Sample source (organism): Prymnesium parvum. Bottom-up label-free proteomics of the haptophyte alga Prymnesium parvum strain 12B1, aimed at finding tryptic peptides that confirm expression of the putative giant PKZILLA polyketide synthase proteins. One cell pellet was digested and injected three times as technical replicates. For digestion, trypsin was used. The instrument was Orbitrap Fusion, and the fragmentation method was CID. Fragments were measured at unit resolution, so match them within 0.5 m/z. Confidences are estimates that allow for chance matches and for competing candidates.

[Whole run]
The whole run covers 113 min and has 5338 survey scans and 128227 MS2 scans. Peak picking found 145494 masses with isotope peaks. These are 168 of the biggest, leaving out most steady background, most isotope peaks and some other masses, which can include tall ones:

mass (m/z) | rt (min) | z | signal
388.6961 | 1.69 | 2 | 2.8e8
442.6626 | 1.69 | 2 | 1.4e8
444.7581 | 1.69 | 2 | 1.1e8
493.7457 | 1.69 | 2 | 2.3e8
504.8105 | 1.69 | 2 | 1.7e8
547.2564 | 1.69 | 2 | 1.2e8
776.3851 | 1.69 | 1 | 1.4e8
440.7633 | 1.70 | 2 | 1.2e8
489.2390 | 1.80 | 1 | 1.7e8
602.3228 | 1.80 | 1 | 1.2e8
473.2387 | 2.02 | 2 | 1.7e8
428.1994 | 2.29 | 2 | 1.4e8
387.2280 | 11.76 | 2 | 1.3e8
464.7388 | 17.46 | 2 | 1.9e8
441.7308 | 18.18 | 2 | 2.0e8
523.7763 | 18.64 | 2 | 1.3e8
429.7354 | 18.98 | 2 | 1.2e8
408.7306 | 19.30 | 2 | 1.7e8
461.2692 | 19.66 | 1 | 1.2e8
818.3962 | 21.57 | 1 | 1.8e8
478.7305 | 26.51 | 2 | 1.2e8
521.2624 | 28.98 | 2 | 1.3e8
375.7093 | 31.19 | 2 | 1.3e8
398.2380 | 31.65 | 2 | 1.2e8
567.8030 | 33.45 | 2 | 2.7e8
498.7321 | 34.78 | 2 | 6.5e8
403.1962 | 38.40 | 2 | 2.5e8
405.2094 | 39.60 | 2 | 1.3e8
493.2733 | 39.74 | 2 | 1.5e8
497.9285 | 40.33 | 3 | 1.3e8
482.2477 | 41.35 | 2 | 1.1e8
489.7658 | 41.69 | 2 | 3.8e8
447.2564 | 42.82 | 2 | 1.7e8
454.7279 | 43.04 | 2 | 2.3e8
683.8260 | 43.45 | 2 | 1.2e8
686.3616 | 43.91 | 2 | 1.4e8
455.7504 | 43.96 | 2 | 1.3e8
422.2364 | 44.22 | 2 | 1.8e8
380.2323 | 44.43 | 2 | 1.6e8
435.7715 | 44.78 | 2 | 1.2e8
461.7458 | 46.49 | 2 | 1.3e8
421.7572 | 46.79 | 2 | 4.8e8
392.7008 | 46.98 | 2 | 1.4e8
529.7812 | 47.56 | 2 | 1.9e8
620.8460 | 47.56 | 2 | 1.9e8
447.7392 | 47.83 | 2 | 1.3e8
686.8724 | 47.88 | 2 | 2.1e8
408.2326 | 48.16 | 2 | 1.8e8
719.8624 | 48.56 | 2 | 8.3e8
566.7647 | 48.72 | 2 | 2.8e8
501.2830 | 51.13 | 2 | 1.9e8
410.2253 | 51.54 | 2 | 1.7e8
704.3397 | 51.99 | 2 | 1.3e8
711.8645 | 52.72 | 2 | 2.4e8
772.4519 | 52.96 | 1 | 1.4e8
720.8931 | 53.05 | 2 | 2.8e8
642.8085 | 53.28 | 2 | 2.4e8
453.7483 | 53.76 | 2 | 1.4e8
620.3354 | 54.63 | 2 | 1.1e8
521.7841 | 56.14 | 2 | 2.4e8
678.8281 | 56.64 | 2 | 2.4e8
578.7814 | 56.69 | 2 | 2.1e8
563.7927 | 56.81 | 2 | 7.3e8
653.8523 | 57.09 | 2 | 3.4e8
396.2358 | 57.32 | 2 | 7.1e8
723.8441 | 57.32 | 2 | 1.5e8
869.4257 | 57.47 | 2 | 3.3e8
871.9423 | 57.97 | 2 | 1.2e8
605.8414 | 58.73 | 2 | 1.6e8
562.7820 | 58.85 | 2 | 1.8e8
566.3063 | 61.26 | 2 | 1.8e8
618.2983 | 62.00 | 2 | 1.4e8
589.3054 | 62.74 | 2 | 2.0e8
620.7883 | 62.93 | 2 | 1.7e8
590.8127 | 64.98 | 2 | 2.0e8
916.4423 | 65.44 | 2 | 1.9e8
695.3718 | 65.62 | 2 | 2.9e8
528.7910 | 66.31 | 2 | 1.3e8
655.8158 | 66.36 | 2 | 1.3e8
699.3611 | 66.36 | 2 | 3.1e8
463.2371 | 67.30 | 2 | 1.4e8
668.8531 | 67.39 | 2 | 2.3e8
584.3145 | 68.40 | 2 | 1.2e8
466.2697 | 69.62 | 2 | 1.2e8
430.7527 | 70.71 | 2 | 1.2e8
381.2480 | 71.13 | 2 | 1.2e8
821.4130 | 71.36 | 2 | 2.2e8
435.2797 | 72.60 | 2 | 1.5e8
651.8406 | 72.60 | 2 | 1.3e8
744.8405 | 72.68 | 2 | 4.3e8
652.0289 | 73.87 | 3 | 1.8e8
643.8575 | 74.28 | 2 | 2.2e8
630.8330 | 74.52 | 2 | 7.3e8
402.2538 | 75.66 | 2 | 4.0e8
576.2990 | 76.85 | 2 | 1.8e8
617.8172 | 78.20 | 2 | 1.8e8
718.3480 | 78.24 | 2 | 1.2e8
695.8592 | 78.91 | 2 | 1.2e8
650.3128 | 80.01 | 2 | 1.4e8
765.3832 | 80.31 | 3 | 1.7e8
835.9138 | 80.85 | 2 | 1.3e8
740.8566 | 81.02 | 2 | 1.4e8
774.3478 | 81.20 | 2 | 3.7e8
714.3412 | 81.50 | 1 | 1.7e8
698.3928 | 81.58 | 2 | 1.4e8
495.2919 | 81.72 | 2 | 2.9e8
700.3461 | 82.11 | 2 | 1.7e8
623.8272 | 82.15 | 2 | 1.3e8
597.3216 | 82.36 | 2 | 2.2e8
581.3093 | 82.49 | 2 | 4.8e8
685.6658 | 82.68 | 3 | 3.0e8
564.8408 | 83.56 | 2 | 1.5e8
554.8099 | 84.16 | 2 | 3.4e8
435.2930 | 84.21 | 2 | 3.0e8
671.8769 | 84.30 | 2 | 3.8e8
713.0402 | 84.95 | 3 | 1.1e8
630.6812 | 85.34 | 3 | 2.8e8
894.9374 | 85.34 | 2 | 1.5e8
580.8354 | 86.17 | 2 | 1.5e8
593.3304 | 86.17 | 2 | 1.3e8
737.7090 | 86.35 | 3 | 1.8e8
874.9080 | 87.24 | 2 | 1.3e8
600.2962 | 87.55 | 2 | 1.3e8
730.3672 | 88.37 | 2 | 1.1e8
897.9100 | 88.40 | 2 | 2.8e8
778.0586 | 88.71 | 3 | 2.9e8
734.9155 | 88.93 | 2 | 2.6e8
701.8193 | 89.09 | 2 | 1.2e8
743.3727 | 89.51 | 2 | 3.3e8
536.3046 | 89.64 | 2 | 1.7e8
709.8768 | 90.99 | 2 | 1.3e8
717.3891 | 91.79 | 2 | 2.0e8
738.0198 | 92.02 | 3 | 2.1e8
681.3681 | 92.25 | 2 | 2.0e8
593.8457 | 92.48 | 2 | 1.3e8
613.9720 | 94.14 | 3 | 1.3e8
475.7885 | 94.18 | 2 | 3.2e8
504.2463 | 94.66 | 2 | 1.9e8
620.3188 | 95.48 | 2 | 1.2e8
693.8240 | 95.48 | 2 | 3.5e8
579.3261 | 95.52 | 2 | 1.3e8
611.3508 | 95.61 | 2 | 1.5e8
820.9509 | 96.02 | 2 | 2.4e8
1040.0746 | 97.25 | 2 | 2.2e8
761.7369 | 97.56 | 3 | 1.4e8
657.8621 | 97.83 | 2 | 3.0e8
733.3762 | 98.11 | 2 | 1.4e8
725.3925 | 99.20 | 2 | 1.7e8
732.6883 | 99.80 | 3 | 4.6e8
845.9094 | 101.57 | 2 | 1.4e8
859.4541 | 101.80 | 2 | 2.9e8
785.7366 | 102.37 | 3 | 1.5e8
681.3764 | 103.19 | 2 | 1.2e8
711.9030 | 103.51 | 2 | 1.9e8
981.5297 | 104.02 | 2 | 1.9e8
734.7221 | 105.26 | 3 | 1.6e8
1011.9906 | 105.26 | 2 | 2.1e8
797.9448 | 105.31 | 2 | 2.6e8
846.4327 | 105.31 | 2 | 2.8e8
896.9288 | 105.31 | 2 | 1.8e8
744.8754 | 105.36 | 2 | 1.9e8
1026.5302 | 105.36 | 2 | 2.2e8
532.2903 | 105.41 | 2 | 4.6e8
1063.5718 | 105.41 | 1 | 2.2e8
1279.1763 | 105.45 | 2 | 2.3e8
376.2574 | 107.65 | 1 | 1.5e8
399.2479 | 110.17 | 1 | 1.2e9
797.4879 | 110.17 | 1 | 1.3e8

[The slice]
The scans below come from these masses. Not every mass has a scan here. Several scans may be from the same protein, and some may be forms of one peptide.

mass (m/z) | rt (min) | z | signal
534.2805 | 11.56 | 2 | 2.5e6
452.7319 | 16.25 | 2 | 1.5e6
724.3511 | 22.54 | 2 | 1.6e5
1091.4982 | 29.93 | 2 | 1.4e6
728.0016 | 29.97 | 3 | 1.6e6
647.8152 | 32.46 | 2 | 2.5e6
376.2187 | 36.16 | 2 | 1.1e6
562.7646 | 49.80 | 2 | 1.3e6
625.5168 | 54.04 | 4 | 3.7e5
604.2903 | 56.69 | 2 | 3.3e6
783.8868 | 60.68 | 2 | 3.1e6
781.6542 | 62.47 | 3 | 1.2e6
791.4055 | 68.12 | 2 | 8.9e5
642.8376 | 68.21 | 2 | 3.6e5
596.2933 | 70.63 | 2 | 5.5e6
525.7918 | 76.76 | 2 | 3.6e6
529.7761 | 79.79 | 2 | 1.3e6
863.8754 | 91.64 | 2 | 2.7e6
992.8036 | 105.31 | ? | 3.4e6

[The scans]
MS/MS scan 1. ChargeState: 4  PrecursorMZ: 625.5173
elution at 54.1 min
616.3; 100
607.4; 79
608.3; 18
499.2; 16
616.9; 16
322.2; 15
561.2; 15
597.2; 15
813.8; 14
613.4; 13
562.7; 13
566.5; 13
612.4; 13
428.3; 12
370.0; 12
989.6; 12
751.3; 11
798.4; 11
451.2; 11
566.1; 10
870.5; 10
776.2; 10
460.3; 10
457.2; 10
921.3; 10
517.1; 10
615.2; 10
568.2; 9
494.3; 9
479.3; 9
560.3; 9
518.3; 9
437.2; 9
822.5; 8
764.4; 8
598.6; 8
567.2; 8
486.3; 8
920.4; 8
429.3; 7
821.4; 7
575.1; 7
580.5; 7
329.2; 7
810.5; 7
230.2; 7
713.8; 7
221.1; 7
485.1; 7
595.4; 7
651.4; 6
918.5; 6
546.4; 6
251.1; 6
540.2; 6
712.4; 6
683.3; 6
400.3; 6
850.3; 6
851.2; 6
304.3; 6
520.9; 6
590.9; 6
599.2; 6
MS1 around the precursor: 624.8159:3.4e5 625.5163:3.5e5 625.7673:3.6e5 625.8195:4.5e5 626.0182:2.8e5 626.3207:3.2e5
Matched peaks:
y2 322.2
y3 437.2
y4 597.2
y6 798.4
y13 2+ 813.8
y14 2+ 870.5
y15 2+ 921.3
b3 329.2
b4 400.3
b16 3+ 568.2
Call: RATADGSTLSLHTDDC(cam)SNC(cam)DFR 0.90
From: Uncharacterized protein (AB1Y20_012707, A0AB34ILC9)

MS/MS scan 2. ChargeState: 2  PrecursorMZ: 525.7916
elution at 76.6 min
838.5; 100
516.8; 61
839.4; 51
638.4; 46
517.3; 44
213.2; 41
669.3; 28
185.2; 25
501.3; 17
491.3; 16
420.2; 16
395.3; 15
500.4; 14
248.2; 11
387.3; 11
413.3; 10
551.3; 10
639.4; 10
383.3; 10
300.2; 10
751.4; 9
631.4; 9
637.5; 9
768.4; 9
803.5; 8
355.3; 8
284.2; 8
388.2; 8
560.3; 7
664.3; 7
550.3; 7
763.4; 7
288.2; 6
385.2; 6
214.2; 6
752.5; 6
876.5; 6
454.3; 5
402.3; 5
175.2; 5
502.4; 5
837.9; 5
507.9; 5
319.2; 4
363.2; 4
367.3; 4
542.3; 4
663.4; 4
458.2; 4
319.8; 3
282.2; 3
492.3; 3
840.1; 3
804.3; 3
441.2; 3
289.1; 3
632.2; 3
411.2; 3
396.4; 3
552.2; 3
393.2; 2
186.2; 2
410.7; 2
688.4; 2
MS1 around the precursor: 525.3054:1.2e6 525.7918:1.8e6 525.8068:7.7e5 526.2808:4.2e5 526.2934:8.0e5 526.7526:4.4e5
Matched peaks:
y2 248.2
y3 363.2
y4 420.2
y5 491.3
y6 638.4
y7 751.4
y8 838.5
b2 213.2
b3 300.2
b4 413.3
b5 560.3
b6 631.4
b7 688.4
b8 803.5
y4-H2O 402.3
b3-H2O 282.2
b4-H2O 395.3
b5-H2O 542.3
a2 185.2
a4 385.2
a9 876.5
p-H2O 2+ 516.8
b4-H2O isotope 396.4
y5 isotope 492.3
b6 isotope 632.2
y6 isotope 639.4
y7 isotope 752.5
b8 isotope 804.3
y8 isotope 839.4
Call: VLSLFAGDTK 0.99
From: Uncharacterized protein (AB1Y20_012707, A0AB34ILC9)

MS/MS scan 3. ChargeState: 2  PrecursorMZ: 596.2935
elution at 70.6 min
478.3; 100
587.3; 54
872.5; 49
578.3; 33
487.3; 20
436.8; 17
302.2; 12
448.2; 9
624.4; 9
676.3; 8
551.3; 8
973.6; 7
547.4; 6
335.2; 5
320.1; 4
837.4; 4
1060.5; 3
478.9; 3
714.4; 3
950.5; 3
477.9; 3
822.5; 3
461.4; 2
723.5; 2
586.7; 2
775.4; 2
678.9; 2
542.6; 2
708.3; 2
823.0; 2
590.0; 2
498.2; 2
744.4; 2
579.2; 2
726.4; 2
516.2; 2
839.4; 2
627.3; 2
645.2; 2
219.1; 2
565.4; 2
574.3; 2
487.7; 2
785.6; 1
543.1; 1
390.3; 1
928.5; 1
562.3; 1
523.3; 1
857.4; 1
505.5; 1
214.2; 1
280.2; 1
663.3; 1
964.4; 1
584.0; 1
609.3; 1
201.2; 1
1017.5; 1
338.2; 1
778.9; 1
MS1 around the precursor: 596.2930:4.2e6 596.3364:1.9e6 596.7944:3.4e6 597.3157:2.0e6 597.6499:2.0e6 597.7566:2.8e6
Matched peaks:
y2 335.2
y3 448.2
y4 547.4
y5 676.3
y6 775.4
y7 872.5
y7 2+ 436.8
y8 973.6
y8 2+ 487.3
y9 1060.5
b3 320.1
y8-H2O 2+ 478.3
b3-H2O 302.2
p-H2O 2+ 587.3
Call: MSTPVEVLC(cam)R 0.99
From: non-specific serine/threonine protein kinase (AB1Y20_011094, A0AB34ILM8)

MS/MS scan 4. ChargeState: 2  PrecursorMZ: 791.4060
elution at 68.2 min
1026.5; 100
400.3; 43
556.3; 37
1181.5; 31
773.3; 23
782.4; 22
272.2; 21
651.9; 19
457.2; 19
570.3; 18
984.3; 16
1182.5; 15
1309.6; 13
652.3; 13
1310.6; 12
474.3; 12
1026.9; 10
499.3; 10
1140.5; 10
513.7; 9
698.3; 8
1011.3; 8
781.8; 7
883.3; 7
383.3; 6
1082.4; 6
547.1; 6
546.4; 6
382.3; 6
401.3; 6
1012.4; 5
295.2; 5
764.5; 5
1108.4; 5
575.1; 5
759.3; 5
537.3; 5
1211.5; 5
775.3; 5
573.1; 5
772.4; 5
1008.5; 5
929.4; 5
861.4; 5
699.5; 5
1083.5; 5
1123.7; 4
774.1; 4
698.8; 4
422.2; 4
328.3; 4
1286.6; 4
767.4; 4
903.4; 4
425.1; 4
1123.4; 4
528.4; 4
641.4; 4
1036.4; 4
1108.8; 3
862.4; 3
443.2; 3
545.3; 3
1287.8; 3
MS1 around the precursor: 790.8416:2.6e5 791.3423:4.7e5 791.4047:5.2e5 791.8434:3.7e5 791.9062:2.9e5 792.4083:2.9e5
Matched peaks:
y4 474.3
y9 929.4
y10 1026.5
y10 2+ 513.7
b3 328.3
b4 457.2
b5 556.3
y10-H2O 1008.5
a5 528.4
p-H2O 2+ 782.4
Call: DVIEVPPDAATPTTR 0.90
From: Uncharacterized protein (AB1Y20_012707, A0AB34ILC9)

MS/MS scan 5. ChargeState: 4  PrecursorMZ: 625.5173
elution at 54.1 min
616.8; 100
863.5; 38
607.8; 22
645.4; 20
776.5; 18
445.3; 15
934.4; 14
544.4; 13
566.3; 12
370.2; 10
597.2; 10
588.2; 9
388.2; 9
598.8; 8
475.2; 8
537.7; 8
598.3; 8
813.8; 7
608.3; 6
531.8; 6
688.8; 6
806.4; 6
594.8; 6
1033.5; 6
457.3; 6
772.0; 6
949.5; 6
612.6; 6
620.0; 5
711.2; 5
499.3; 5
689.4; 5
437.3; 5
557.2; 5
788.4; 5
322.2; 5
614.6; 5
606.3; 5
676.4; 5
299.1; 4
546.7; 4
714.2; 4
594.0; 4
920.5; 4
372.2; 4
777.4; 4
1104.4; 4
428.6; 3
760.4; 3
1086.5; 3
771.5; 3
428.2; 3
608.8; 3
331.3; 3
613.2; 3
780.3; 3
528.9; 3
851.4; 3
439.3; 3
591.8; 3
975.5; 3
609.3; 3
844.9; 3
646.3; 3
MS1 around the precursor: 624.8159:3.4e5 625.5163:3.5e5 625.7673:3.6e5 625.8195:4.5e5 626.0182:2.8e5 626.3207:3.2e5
Matched peaks:
y2 322.2
y4 597.2
y5 711.2
y10 2+ 645.4
b8 760.4
b15 2+ 771.5
b16 2+ 851.4
y6-H2O 780.3
a6 544.4
Call: RATADGSTLSLHTDDC(cam)SNC(cam)DFR 0.99
From: Uncharacterized protein (AB1Y20_012707, A0AB34ILC9)

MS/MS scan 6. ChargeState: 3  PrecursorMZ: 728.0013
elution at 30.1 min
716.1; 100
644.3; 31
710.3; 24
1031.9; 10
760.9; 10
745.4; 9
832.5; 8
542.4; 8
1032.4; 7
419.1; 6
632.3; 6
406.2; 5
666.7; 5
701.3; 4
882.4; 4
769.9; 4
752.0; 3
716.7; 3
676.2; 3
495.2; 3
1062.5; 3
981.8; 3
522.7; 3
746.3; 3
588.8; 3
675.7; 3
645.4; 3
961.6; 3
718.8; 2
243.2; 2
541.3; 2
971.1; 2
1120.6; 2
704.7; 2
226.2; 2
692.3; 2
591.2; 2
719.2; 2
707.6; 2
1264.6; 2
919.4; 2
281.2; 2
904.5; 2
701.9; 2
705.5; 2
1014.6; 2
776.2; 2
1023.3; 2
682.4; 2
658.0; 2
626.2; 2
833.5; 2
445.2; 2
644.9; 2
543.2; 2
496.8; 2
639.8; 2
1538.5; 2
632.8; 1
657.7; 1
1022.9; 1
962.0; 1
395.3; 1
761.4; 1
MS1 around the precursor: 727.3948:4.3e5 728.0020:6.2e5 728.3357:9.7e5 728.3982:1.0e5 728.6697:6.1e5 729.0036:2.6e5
Matched peaks:
y4 419.1
y6 644.3
y7 745.4
y8 832.5
y11 1120.6
b2 243.2
b3 406.2
b5 591.2
b10 1062.5
b11 2+ 588.8
b12 2+ 632.3
b13 2+ 675.7
b15 2+ 769.9
b17 2+ 882.4
b19 2+ 981.8
b20 2+ 1031.9
y19-H2O 2+ 961.6
b10-H2O 2+ 522.7
b14-H2O 2+ 710.3
b15-H2O 2+ 760.9
y7 isotope 746.3
y8 isotope 833.5
Call: NQYGQGQQSANSSSTPKPTTT 0.99
From: non-specific serine/threonine protein kinase (AB1Y20_011094, A0AB34ILM8)

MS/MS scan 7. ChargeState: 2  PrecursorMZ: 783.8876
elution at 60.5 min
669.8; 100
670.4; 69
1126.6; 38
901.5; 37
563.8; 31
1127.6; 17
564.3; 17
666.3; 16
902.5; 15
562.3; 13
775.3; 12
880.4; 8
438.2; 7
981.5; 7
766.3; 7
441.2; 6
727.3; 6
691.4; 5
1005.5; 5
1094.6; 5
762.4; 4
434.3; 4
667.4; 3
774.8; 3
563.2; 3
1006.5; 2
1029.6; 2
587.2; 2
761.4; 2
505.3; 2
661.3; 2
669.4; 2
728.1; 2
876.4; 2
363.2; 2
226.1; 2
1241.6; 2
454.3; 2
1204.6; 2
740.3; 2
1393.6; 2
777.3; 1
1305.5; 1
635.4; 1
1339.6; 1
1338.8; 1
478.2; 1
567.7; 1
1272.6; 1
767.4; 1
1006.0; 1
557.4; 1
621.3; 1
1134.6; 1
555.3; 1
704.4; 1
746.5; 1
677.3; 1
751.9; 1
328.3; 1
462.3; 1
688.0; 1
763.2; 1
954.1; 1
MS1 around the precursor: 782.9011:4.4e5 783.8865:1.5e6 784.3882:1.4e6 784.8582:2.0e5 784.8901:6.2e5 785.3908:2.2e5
Matched peaks:
y3 363.2
y4 434.3
y5 505.3
y6 562.3
y7 691.4
y9 901.5
y10 1029.6
y11 1126.6
y11 2+ 563.8
y13 2+ 669.8
y14 2+ 727.3
b4 441.2
b6 666.3
b8 876.4
b9 1005.5
b12 1204.6
p-H2O 2+ 774.8
y6 isotope 563.2
b6 isotope 667.4
y9 isotope 902.5
y11 isotope 1127.6
Call: LDPDPQPLEGAATSR 0.99
From: Uncharacterized protein (AB1Y20_012707, A0AB34ILC9)

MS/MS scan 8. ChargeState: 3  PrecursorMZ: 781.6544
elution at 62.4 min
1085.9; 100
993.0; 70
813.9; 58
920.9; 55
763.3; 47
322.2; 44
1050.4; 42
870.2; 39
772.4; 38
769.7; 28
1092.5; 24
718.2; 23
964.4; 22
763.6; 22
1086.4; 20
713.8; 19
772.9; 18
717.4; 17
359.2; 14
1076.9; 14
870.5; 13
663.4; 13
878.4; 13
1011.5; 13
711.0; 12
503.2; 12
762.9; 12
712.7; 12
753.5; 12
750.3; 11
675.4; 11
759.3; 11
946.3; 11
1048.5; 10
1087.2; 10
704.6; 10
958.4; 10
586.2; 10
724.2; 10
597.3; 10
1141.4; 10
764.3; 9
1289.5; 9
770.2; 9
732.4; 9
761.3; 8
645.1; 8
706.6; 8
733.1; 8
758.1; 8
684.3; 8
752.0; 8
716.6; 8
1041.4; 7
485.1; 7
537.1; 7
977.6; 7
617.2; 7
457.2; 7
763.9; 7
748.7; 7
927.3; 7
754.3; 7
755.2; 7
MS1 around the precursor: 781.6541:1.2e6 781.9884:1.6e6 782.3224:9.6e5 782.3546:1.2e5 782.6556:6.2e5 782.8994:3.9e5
Relative to scan 1, the neutral mass is about 156.10 Da lighter. Recurring here: that scan's y2, y4, y13 2+, y14 2+ and y15 2+.
Matched peaks:
y2 322.2
y4 597.3
y7 958.4
y10 1289.5
y11 2+ 713.8
y12 2+ 770.2
y13 2+ 813.9
y14 2+ 870.2
y15 2+ 920.9
y16 2+ 964.4
y17 2+ 993.0
y18 2+ 1050.4
y19 2+ 1085.9
y20 3+ 758.1
b4 359.2
b6 503.2
b8 717.4
b19 2+ 1011.5
y18-H2O 2+ 1041.4
b6-H2O 485.1
b7-H2O 586.2
b14-H2O 2+ 684.3
Call: ATADGSTLSLHTDDC(cam)SNC(cam)DFR 0.99
From: Uncharacterized protein (AB1Y20_012707, A0AB34ILC9)

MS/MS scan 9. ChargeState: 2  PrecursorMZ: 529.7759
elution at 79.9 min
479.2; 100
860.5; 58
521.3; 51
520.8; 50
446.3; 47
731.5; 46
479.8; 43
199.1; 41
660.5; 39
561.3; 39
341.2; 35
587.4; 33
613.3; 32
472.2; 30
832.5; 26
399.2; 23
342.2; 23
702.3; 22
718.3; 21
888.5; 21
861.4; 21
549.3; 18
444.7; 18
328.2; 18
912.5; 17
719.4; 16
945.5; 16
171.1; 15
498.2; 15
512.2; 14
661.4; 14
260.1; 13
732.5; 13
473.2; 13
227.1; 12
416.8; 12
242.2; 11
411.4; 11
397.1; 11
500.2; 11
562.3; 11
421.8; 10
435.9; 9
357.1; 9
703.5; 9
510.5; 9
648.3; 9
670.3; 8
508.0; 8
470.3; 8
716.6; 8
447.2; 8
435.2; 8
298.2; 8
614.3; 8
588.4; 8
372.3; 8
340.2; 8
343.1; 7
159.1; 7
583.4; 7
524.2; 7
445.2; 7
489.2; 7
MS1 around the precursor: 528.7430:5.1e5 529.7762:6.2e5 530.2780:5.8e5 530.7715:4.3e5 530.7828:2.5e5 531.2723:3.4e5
Matched peaks:
y2 260.1
y3 446.3
y4 561.3
y5 660.5
y6 731.5
y7 860.5
y8 2+ 479.2
b2 199.1
b3 328.2
b4 399.2
b5 498.2
b6 613.3
b8 912.5
y2-H2O 242.2
a2 171.1
a5 or y8-H2O 2+ 470.3
p-H2O 2+ 520.8
immonium W 159.1
y3 isotope 447.2
y4 isotope 562.3
b6 isotope 614.3
y5 isotope 661.4
y6 isotope 732.5
y7 isotope 861.4
Call: TPEAVDWLK 0.99
From: Enkurin domain-containing protein (AB1Y20_005876, A0AB34J0T0)

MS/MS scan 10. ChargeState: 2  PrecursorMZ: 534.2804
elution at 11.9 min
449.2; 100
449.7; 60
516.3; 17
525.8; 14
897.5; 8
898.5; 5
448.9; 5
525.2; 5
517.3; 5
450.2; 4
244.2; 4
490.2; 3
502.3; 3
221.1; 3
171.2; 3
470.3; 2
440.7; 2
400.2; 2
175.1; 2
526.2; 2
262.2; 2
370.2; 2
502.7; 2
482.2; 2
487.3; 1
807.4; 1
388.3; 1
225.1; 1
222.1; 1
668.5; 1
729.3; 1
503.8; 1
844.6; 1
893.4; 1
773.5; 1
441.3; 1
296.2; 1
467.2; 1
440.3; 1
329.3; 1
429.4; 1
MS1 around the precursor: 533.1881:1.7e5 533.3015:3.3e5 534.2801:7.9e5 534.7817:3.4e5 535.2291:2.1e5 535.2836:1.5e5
Matched peaks:
y8 897.5
y8 2+ 449.7
b2 171.2
y4-NH3 470.3
p-H2O 2+ 525.2
y8 isotope 898.5
Call: AVPAQNSPQR 0.99
From: Uncharacterized protein (AB1Y20_012707, A0AB34ILC9)

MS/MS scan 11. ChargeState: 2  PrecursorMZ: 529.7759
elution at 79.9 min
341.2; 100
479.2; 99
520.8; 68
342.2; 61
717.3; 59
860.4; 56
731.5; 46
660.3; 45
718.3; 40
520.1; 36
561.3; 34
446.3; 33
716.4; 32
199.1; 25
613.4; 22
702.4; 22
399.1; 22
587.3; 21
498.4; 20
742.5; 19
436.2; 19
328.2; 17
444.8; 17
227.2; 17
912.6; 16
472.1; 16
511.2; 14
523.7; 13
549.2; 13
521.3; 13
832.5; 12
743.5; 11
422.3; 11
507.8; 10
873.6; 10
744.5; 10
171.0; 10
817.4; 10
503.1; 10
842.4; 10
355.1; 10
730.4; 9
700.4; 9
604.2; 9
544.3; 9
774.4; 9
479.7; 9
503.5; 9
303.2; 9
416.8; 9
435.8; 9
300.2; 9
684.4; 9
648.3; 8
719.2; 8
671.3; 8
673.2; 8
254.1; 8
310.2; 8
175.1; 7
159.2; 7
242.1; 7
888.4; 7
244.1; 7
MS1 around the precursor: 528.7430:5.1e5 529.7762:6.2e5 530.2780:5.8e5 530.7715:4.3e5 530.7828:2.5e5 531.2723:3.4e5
Same precursor as scan 9 and at about the same time. The peaks in common include scan 9's b6, b8, y3, y4, y5, y6, y7 and y8 2+.
Matched peaks:
y3 446.3
y4 561.3
y5 660.3
y6 731.5
y7 860.4
y8 2+ 479.2
b2 199.1
b3 328.2
b4 399.1
b5 498.4
b6 613.4
b8 912.6
y2-H2O 242.1
y4-NH3 544.3
b3-H2O 310.2
a2 171.0
a3 300.2
p-H2O 2+ 520.8
immonium W 159.2
Call: TPEAVDWLK 0.99
From: Enkurin domain-containing protein (AB1Y20_005876, A0AB34J0T0)

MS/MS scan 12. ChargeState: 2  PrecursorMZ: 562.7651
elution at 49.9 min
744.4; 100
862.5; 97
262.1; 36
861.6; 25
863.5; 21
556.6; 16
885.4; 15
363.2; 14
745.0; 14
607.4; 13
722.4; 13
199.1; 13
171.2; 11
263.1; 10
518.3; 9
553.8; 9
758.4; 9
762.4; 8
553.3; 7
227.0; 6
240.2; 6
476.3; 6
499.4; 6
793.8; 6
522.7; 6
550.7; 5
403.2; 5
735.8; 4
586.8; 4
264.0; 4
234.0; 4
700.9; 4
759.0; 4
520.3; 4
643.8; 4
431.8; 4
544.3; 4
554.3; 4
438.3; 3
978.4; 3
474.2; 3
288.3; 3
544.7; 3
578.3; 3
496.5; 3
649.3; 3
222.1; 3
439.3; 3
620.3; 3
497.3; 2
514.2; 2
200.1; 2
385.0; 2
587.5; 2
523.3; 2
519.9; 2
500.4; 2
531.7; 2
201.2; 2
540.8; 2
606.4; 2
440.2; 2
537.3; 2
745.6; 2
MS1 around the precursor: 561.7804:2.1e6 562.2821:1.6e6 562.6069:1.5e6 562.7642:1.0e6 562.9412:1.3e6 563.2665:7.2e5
Matched peaks:
y3 363.2
y4 476.3
y5 607.4
y6 722.4
y7 885.4
b2 240.2
b3 403.2
b4 518.3
b5 649.3
b6 762.4
b8 978.4
b2-H2O 222.1
b6-H2O 744.4
p-H2O 2+ 553.8
Call: (pyro)-QKYDMISEK 0.99
From: non-specific serine/threonine protein kinase (AB1Y20_011094, A0AB34ILM8)

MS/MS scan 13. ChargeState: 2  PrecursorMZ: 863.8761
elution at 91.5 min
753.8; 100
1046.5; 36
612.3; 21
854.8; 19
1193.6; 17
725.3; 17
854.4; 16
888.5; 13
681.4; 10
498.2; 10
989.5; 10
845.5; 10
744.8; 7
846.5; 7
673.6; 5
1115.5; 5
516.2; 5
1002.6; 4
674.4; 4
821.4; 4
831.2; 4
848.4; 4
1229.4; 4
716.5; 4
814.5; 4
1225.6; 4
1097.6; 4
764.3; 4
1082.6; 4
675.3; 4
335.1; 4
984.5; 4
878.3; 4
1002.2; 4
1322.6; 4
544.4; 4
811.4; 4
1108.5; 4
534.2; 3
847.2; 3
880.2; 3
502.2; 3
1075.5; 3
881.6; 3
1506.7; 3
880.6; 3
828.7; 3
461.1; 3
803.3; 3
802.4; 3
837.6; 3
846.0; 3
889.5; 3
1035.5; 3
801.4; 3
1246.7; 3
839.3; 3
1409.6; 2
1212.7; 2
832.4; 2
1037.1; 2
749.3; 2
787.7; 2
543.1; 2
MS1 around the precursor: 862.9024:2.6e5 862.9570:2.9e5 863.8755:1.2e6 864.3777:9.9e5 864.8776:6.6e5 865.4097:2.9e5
Matched peaks:
y2 335.1
y3 498.2
y4 612.3
y5 725.3
y6 888.5
y7 989.5
y8 1046.5
y9 1193.6
y10 1322.6
y11 1409.6
y12 1506.7
y12 2+ 753.8
b5 534.2
b6 681.4
b8 839.3
b10 1115.5
b5-H2O 516.2
b8-H2O 821.4
b9-H2O 984.5
b10-H2O 1097.6
a8 811.4
p-H2O 2+ 854.8
y6 isotope 889.5
Call: GYPSEFGTYLNYC(cam)R 0.99
From: non-specific serine/threonine protein kinase (AB1Y20_011094, A0AB34ILM8)

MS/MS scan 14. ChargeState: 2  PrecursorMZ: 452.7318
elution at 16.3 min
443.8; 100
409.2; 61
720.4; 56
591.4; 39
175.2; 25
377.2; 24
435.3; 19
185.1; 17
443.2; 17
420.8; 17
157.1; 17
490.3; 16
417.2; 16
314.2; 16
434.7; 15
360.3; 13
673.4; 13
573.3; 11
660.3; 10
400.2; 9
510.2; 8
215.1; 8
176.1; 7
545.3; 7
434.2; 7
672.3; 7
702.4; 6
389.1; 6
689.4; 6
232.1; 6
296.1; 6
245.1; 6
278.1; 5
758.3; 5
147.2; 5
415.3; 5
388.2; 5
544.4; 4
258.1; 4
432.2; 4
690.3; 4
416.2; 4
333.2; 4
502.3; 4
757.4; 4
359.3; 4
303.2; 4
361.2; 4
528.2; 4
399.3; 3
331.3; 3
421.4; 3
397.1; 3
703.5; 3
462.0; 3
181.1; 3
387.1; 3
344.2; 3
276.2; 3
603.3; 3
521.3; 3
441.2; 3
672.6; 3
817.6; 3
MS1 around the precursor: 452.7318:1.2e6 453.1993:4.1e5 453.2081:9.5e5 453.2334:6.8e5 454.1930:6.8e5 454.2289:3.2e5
Matched peaks:
y1 147.2
y2 276.2
y3 377.2
y4 490.3
y5 591.4
y6 720.4
y7 2+ 409.2
b2 185.1
b3 314.2
b4 415.3
b5 528.2
y3-H2O 359.3
y3-NH3 360.3
y5-H2O 573.3
y6-H2O 702.4
b4-H2O 397.1
b5-H2O 510.2
a2 157.1
p-H2O 2+ 443.8
y3-NH3 isotope 361.2
y6-H2O isotope 703.5
Call: SPETITEK 0.99
From: DUF1279 domain-containing protein (AB1Y20_013376, A0AB34IG97)

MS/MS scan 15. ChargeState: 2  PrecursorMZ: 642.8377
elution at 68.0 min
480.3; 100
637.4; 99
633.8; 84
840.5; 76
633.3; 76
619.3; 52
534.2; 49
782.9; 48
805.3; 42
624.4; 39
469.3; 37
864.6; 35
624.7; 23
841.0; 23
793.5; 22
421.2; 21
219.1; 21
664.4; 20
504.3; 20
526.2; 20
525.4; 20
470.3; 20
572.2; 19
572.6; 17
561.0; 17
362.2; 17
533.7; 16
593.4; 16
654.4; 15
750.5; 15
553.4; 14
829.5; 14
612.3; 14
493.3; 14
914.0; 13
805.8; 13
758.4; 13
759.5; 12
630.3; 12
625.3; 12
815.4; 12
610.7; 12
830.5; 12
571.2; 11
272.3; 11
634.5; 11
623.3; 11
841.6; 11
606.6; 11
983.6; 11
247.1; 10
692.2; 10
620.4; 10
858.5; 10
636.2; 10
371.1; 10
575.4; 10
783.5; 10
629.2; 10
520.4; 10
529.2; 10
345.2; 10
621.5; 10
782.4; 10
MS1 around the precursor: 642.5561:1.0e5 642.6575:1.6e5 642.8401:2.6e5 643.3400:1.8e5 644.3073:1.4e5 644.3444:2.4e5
Matched peaks:
y4 480.3
y5 593.4
y6 664.4
y7 793.5
y8 864.6
y10 2+ 534.2
b2 219.1
b4 421.2
b7 692.2
b8 805.3
p-H2O 2+ 633.8
Call: FAAMAEALPHVK 0.99
From: Thioredoxin domain-containing protein (AB1Y20_019199, A0AB34JUF4)

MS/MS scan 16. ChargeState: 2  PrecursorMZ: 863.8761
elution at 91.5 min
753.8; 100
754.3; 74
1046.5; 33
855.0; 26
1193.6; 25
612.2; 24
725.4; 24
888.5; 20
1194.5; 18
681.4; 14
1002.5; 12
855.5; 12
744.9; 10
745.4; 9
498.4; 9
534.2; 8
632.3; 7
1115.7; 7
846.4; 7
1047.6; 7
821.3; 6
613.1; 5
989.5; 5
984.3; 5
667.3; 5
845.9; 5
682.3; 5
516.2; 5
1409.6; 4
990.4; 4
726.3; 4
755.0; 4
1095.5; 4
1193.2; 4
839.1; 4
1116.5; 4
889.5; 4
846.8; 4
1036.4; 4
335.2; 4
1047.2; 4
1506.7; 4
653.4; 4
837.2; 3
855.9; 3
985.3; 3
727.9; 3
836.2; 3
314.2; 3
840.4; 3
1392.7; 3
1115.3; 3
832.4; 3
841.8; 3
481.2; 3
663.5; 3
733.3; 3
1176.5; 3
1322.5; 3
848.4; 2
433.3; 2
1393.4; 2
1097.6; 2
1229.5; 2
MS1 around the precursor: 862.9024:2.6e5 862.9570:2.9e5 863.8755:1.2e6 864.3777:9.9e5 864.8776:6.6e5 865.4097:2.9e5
Same precursor as scan 13 and at about the same time. Recurring here: scan 13's y4, y5, y6, y7, y8, y9, y12 and y12 2+.
Matched peaks:
y2 335.2
y3 498.4
y4 612.2
y5 725.4
y6 888.5
y7 989.5
y8 1046.5
y9 1193.6
y12 1506.7
y12 2+ 753.8
b5 534.2
b6 681.4
b9 1002.5
b10 1115.7
b11 1229.5
b12 1392.7
y3-NH3 481.2
y12-H2O 2+ 744.9
b5-H2O 516.2
b10-H2O 1097.6
a6 653.4
p-H2O 2+ 855.0
y4 isotope 613.1
b6 isotope 682.3
y5 isotope 726.3
y6 isotope 889.5
y7 isotope 990.4
b10 isotope 1116.5
y9 isotope 1194.5
Call: GYPSEFGTYLNYC(cam)R 0.99
From: non-specific serine/threonine protein kinase (AB1Y20_011094, A0AB34ILM8)

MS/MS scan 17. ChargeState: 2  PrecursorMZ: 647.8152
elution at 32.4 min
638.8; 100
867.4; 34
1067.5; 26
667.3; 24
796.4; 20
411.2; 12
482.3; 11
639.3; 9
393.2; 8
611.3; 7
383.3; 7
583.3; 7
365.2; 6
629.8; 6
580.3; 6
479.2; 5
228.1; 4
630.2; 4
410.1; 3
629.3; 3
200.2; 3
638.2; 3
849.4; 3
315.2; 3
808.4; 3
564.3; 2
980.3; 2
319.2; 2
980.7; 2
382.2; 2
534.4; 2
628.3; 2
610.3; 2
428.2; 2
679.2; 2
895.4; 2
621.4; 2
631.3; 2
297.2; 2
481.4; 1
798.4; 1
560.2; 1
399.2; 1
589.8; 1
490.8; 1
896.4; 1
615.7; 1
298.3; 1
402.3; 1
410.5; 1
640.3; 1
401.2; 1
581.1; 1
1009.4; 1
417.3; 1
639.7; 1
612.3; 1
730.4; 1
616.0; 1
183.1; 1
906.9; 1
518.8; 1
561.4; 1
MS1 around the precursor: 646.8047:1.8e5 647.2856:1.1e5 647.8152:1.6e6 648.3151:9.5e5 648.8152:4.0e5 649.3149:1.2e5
Matched peaks:
y3 319.2
y4 479.2
y5 580.3
y6 667.3
y7 796.4
y8 867.4
y10 1067.5
y10 2+ 534.4
b2 228.1
b3 315.2
y8-H2O 849.4
b4-H2O 410.1
b4-NH3 411.2
b5-NH3 482.3
b6-NH3 611.3
p-H2O 2+ 638.8
b6-NH3 isotope 612.3
Call: QVSIAESTC(cam)TAK 0.99
From: Uncharacterized protein (AB1Y20_012707, A0AB34ILC9)

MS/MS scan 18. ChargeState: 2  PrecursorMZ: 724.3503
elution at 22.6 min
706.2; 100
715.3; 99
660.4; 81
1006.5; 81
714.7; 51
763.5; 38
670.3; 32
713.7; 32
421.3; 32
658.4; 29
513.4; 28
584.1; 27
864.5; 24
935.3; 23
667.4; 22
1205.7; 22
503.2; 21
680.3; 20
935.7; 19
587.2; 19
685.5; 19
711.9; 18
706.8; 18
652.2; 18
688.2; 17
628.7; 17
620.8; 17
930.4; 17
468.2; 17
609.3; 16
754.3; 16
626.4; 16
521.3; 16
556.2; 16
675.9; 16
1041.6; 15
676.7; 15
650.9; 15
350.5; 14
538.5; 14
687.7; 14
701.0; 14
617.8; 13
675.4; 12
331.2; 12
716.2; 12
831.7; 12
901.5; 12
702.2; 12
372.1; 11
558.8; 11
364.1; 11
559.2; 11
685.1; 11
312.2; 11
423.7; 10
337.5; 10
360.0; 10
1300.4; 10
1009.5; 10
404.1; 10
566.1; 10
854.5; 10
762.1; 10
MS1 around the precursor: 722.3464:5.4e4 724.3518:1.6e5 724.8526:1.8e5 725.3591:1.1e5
Matched peaks:
y7 763.5
y8 864.5
y10 1006.5
y12 1205.7
b5 513.4
b7 685.5
b10 930.4
b7-H2O 667.4
b11-H2O 1041.6
p-H2O 2+ 715.3
Call: LEAQAATSASEQNK 0.99
From: Protein HIRA (AB1Y20_012791, A0AB34IJM0)

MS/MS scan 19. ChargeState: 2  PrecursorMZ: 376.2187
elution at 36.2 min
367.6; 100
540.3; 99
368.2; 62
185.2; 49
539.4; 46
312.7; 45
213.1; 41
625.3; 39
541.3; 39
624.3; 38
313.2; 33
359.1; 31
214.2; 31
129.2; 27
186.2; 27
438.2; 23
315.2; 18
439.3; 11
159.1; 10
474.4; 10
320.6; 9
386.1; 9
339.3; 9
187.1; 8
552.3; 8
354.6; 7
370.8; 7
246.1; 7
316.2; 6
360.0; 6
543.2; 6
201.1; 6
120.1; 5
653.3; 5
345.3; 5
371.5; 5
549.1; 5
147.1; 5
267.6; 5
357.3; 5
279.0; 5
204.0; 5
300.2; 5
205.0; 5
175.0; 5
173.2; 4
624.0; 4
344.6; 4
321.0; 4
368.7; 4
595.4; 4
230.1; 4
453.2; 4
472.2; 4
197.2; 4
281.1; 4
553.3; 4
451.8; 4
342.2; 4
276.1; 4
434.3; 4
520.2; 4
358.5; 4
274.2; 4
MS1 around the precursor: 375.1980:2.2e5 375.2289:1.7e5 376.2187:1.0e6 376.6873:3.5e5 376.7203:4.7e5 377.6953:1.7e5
Matched peaks: no assignments
Call: unassigned

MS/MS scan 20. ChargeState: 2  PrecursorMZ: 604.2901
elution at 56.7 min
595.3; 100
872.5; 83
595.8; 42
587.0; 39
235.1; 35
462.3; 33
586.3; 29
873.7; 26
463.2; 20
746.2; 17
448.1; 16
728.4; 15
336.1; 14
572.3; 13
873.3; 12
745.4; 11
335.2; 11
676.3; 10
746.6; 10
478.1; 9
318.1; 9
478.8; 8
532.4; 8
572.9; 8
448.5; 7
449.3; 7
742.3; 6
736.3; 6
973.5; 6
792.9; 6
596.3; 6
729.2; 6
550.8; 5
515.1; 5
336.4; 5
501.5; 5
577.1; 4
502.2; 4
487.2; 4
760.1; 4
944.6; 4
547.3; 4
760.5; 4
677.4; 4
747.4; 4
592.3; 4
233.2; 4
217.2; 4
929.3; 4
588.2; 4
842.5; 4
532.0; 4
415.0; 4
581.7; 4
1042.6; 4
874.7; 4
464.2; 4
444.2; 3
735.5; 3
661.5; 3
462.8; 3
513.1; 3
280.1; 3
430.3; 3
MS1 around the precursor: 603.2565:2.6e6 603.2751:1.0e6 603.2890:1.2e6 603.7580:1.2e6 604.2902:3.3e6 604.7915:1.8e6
Against scan 3, the neutral mass is about 15.99 Da heavier. The peaks in common include scan 3's y2, y3, y4, y5, y7 and y8. Moved by the same mass: that scan's b3 to 336.1.
Matched peaks:
y2 335.2
y3 448.1
y4 547.3
y5 676.3
y7 872.5
y8 973.5
b2 235.1
b3 336.1
b5 532.4
b6 661.5
b7 760.5
y3-H2O 430.3
y9-H2O 1042.6
b7-H2O 742.3
b3-H2O or y2-NH3 318.1
p-H2O 2+ 595.3
y5 isotope 677.4
Call: M(ox)STPVEVLC(cam)R 0.99
From: non-specific serine/threonine protein kinase (AB1Y20_011094, A0AB34ILM8)

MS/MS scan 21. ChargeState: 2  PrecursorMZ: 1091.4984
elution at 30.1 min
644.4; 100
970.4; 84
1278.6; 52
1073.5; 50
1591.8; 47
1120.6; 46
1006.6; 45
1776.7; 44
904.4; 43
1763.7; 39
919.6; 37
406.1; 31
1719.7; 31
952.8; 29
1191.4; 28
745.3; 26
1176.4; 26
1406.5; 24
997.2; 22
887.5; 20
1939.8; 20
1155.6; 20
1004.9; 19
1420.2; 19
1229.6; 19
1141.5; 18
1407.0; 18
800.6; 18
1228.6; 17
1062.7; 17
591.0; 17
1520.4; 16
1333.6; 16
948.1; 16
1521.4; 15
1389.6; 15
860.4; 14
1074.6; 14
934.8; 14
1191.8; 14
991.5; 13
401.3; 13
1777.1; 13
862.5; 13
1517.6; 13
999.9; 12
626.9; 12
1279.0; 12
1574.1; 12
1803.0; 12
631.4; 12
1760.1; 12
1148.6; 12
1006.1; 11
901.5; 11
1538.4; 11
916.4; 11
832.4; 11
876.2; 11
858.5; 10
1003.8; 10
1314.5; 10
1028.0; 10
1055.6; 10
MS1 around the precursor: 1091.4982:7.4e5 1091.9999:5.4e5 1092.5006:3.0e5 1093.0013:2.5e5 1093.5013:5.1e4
Same neutral mass as scan 6, in a different charge state and at about the same time. The peaks in common include scan 6's b3, b5, y6, y7, y8 and y11.
Matched peaks:
y6 644.4
y7 745.3
y8 832.4
y9 919.6
y10 1006.6
y11 1120.6
y12 1191.4
y13 1278.6
y14 1406.5
y16 1591.8
y17 1719.7
y17 2+ 860.4
y18 1776.7
y19 1939.8
y19 2+ 970.4
b3 406.1
b5 591.0
b8 904.4
b9 991.5
b11 1176.4
b15 1538.4
b17 1763.7
y9-H2O 901.5
y14-NH3 1389.6
y15-NH3 1517.6
b8-NH3 887.5
b13-NH3 1333.6
b15-H2O 1520.4
a8 876.2
b15-H2O isotope 1521.4
Call: NQYGQGQQSANSSSTPKPTTT 0.99
From: non-specific serine/threonine protein kinase (AB1Y20_011094, A0AB34ILM8)

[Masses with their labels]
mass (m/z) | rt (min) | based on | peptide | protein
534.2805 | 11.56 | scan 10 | AVPAQNSPQR | Uncharacterized protein (A0AB34ILC9)
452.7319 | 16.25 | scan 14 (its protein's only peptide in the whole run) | SPETITEK | DUF1279 domain-containing protein (A0AB34IG97) (rests on one peptide)
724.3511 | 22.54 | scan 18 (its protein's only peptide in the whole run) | LEAQAATSASEQNK | Protein HIRA (A0AB34IJM0) (rests on one peptide)
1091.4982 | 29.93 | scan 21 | NQYGQGQQSANSSSTPKPTTT | non-specific serine/threonine protein kinase (A0AB34ILM8)
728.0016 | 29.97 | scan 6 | NQYGQGQQSANSSSTPKPTTT | non-specific serine/threonine protein kinase (A0AB34ILM8)
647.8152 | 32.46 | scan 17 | QVSIAESTC(cam)TAK | Uncharacterized protein (A0AB34ILC9)
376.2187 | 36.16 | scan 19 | unlabelled | -
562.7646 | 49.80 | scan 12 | (pyro)-QKYDMISEK | non-specific serine/threonine protein kinase (A0AB34ILM8)
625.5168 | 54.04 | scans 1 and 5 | RATADGSTLSLHTDDC(cam)SNC(cam)DFR | Uncharacterized protein (A0AB34ILC9)
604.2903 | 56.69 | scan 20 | M(ox)STPVEVLC(cam)R | non-specific serine/threonine protein kinase (A0AB34ILM8)
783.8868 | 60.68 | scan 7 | LDPDPQPLEGAATSR | Uncharacterized protein (A0AB34ILC9)
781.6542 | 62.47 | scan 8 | ATADGSTLSLHTDDC(cam)SNC(cam)DFR | Uncharacterized protein (A0AB34ILC9)
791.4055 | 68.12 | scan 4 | DVIEVPPDAATPTTR | Uncharacterized protein (A0AB34ILC9)
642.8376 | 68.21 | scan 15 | FAAMAEALPHVK | Thioredoxin domain-containing protein (A0AB34JUF4)
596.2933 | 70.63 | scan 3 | MSTPVEVLC(cam)R | non-specific serine/threonine protein kinase (A0AB34ILM8)
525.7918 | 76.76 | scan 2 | VLSLFAGDTK | Uncharacterized protein (A0AB34ILC9)
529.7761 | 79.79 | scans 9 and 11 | TPEAVDWLK | Enkurin domain-containing protein (A0AB34J0T0)
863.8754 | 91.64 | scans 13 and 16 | GYPSEFGTYLNYC(cam)R | non-specific serine/threonine protein kinase (A0AB34ILM8)
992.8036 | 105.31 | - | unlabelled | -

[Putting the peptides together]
- Scans 1, 2, 4, 5, 7, 8, 10 and 17: 7 peptides of Uncharacterized protein (AB1Y20_012707, A0AB34ILC9). These scans cover residues 38-59, 63-72, 157-168, 300-314, 337-351 and 388-397 of its 766 residues.
- Scans 3, 6, 12, 13, 16, 20 and 21: 4 peptides of non-specific serine/threonine protein kinase (AB1Y20_011094, A0AB34ILM8). These scans cover residues 226-234, 236-259 and 297-317 of its 317 residues.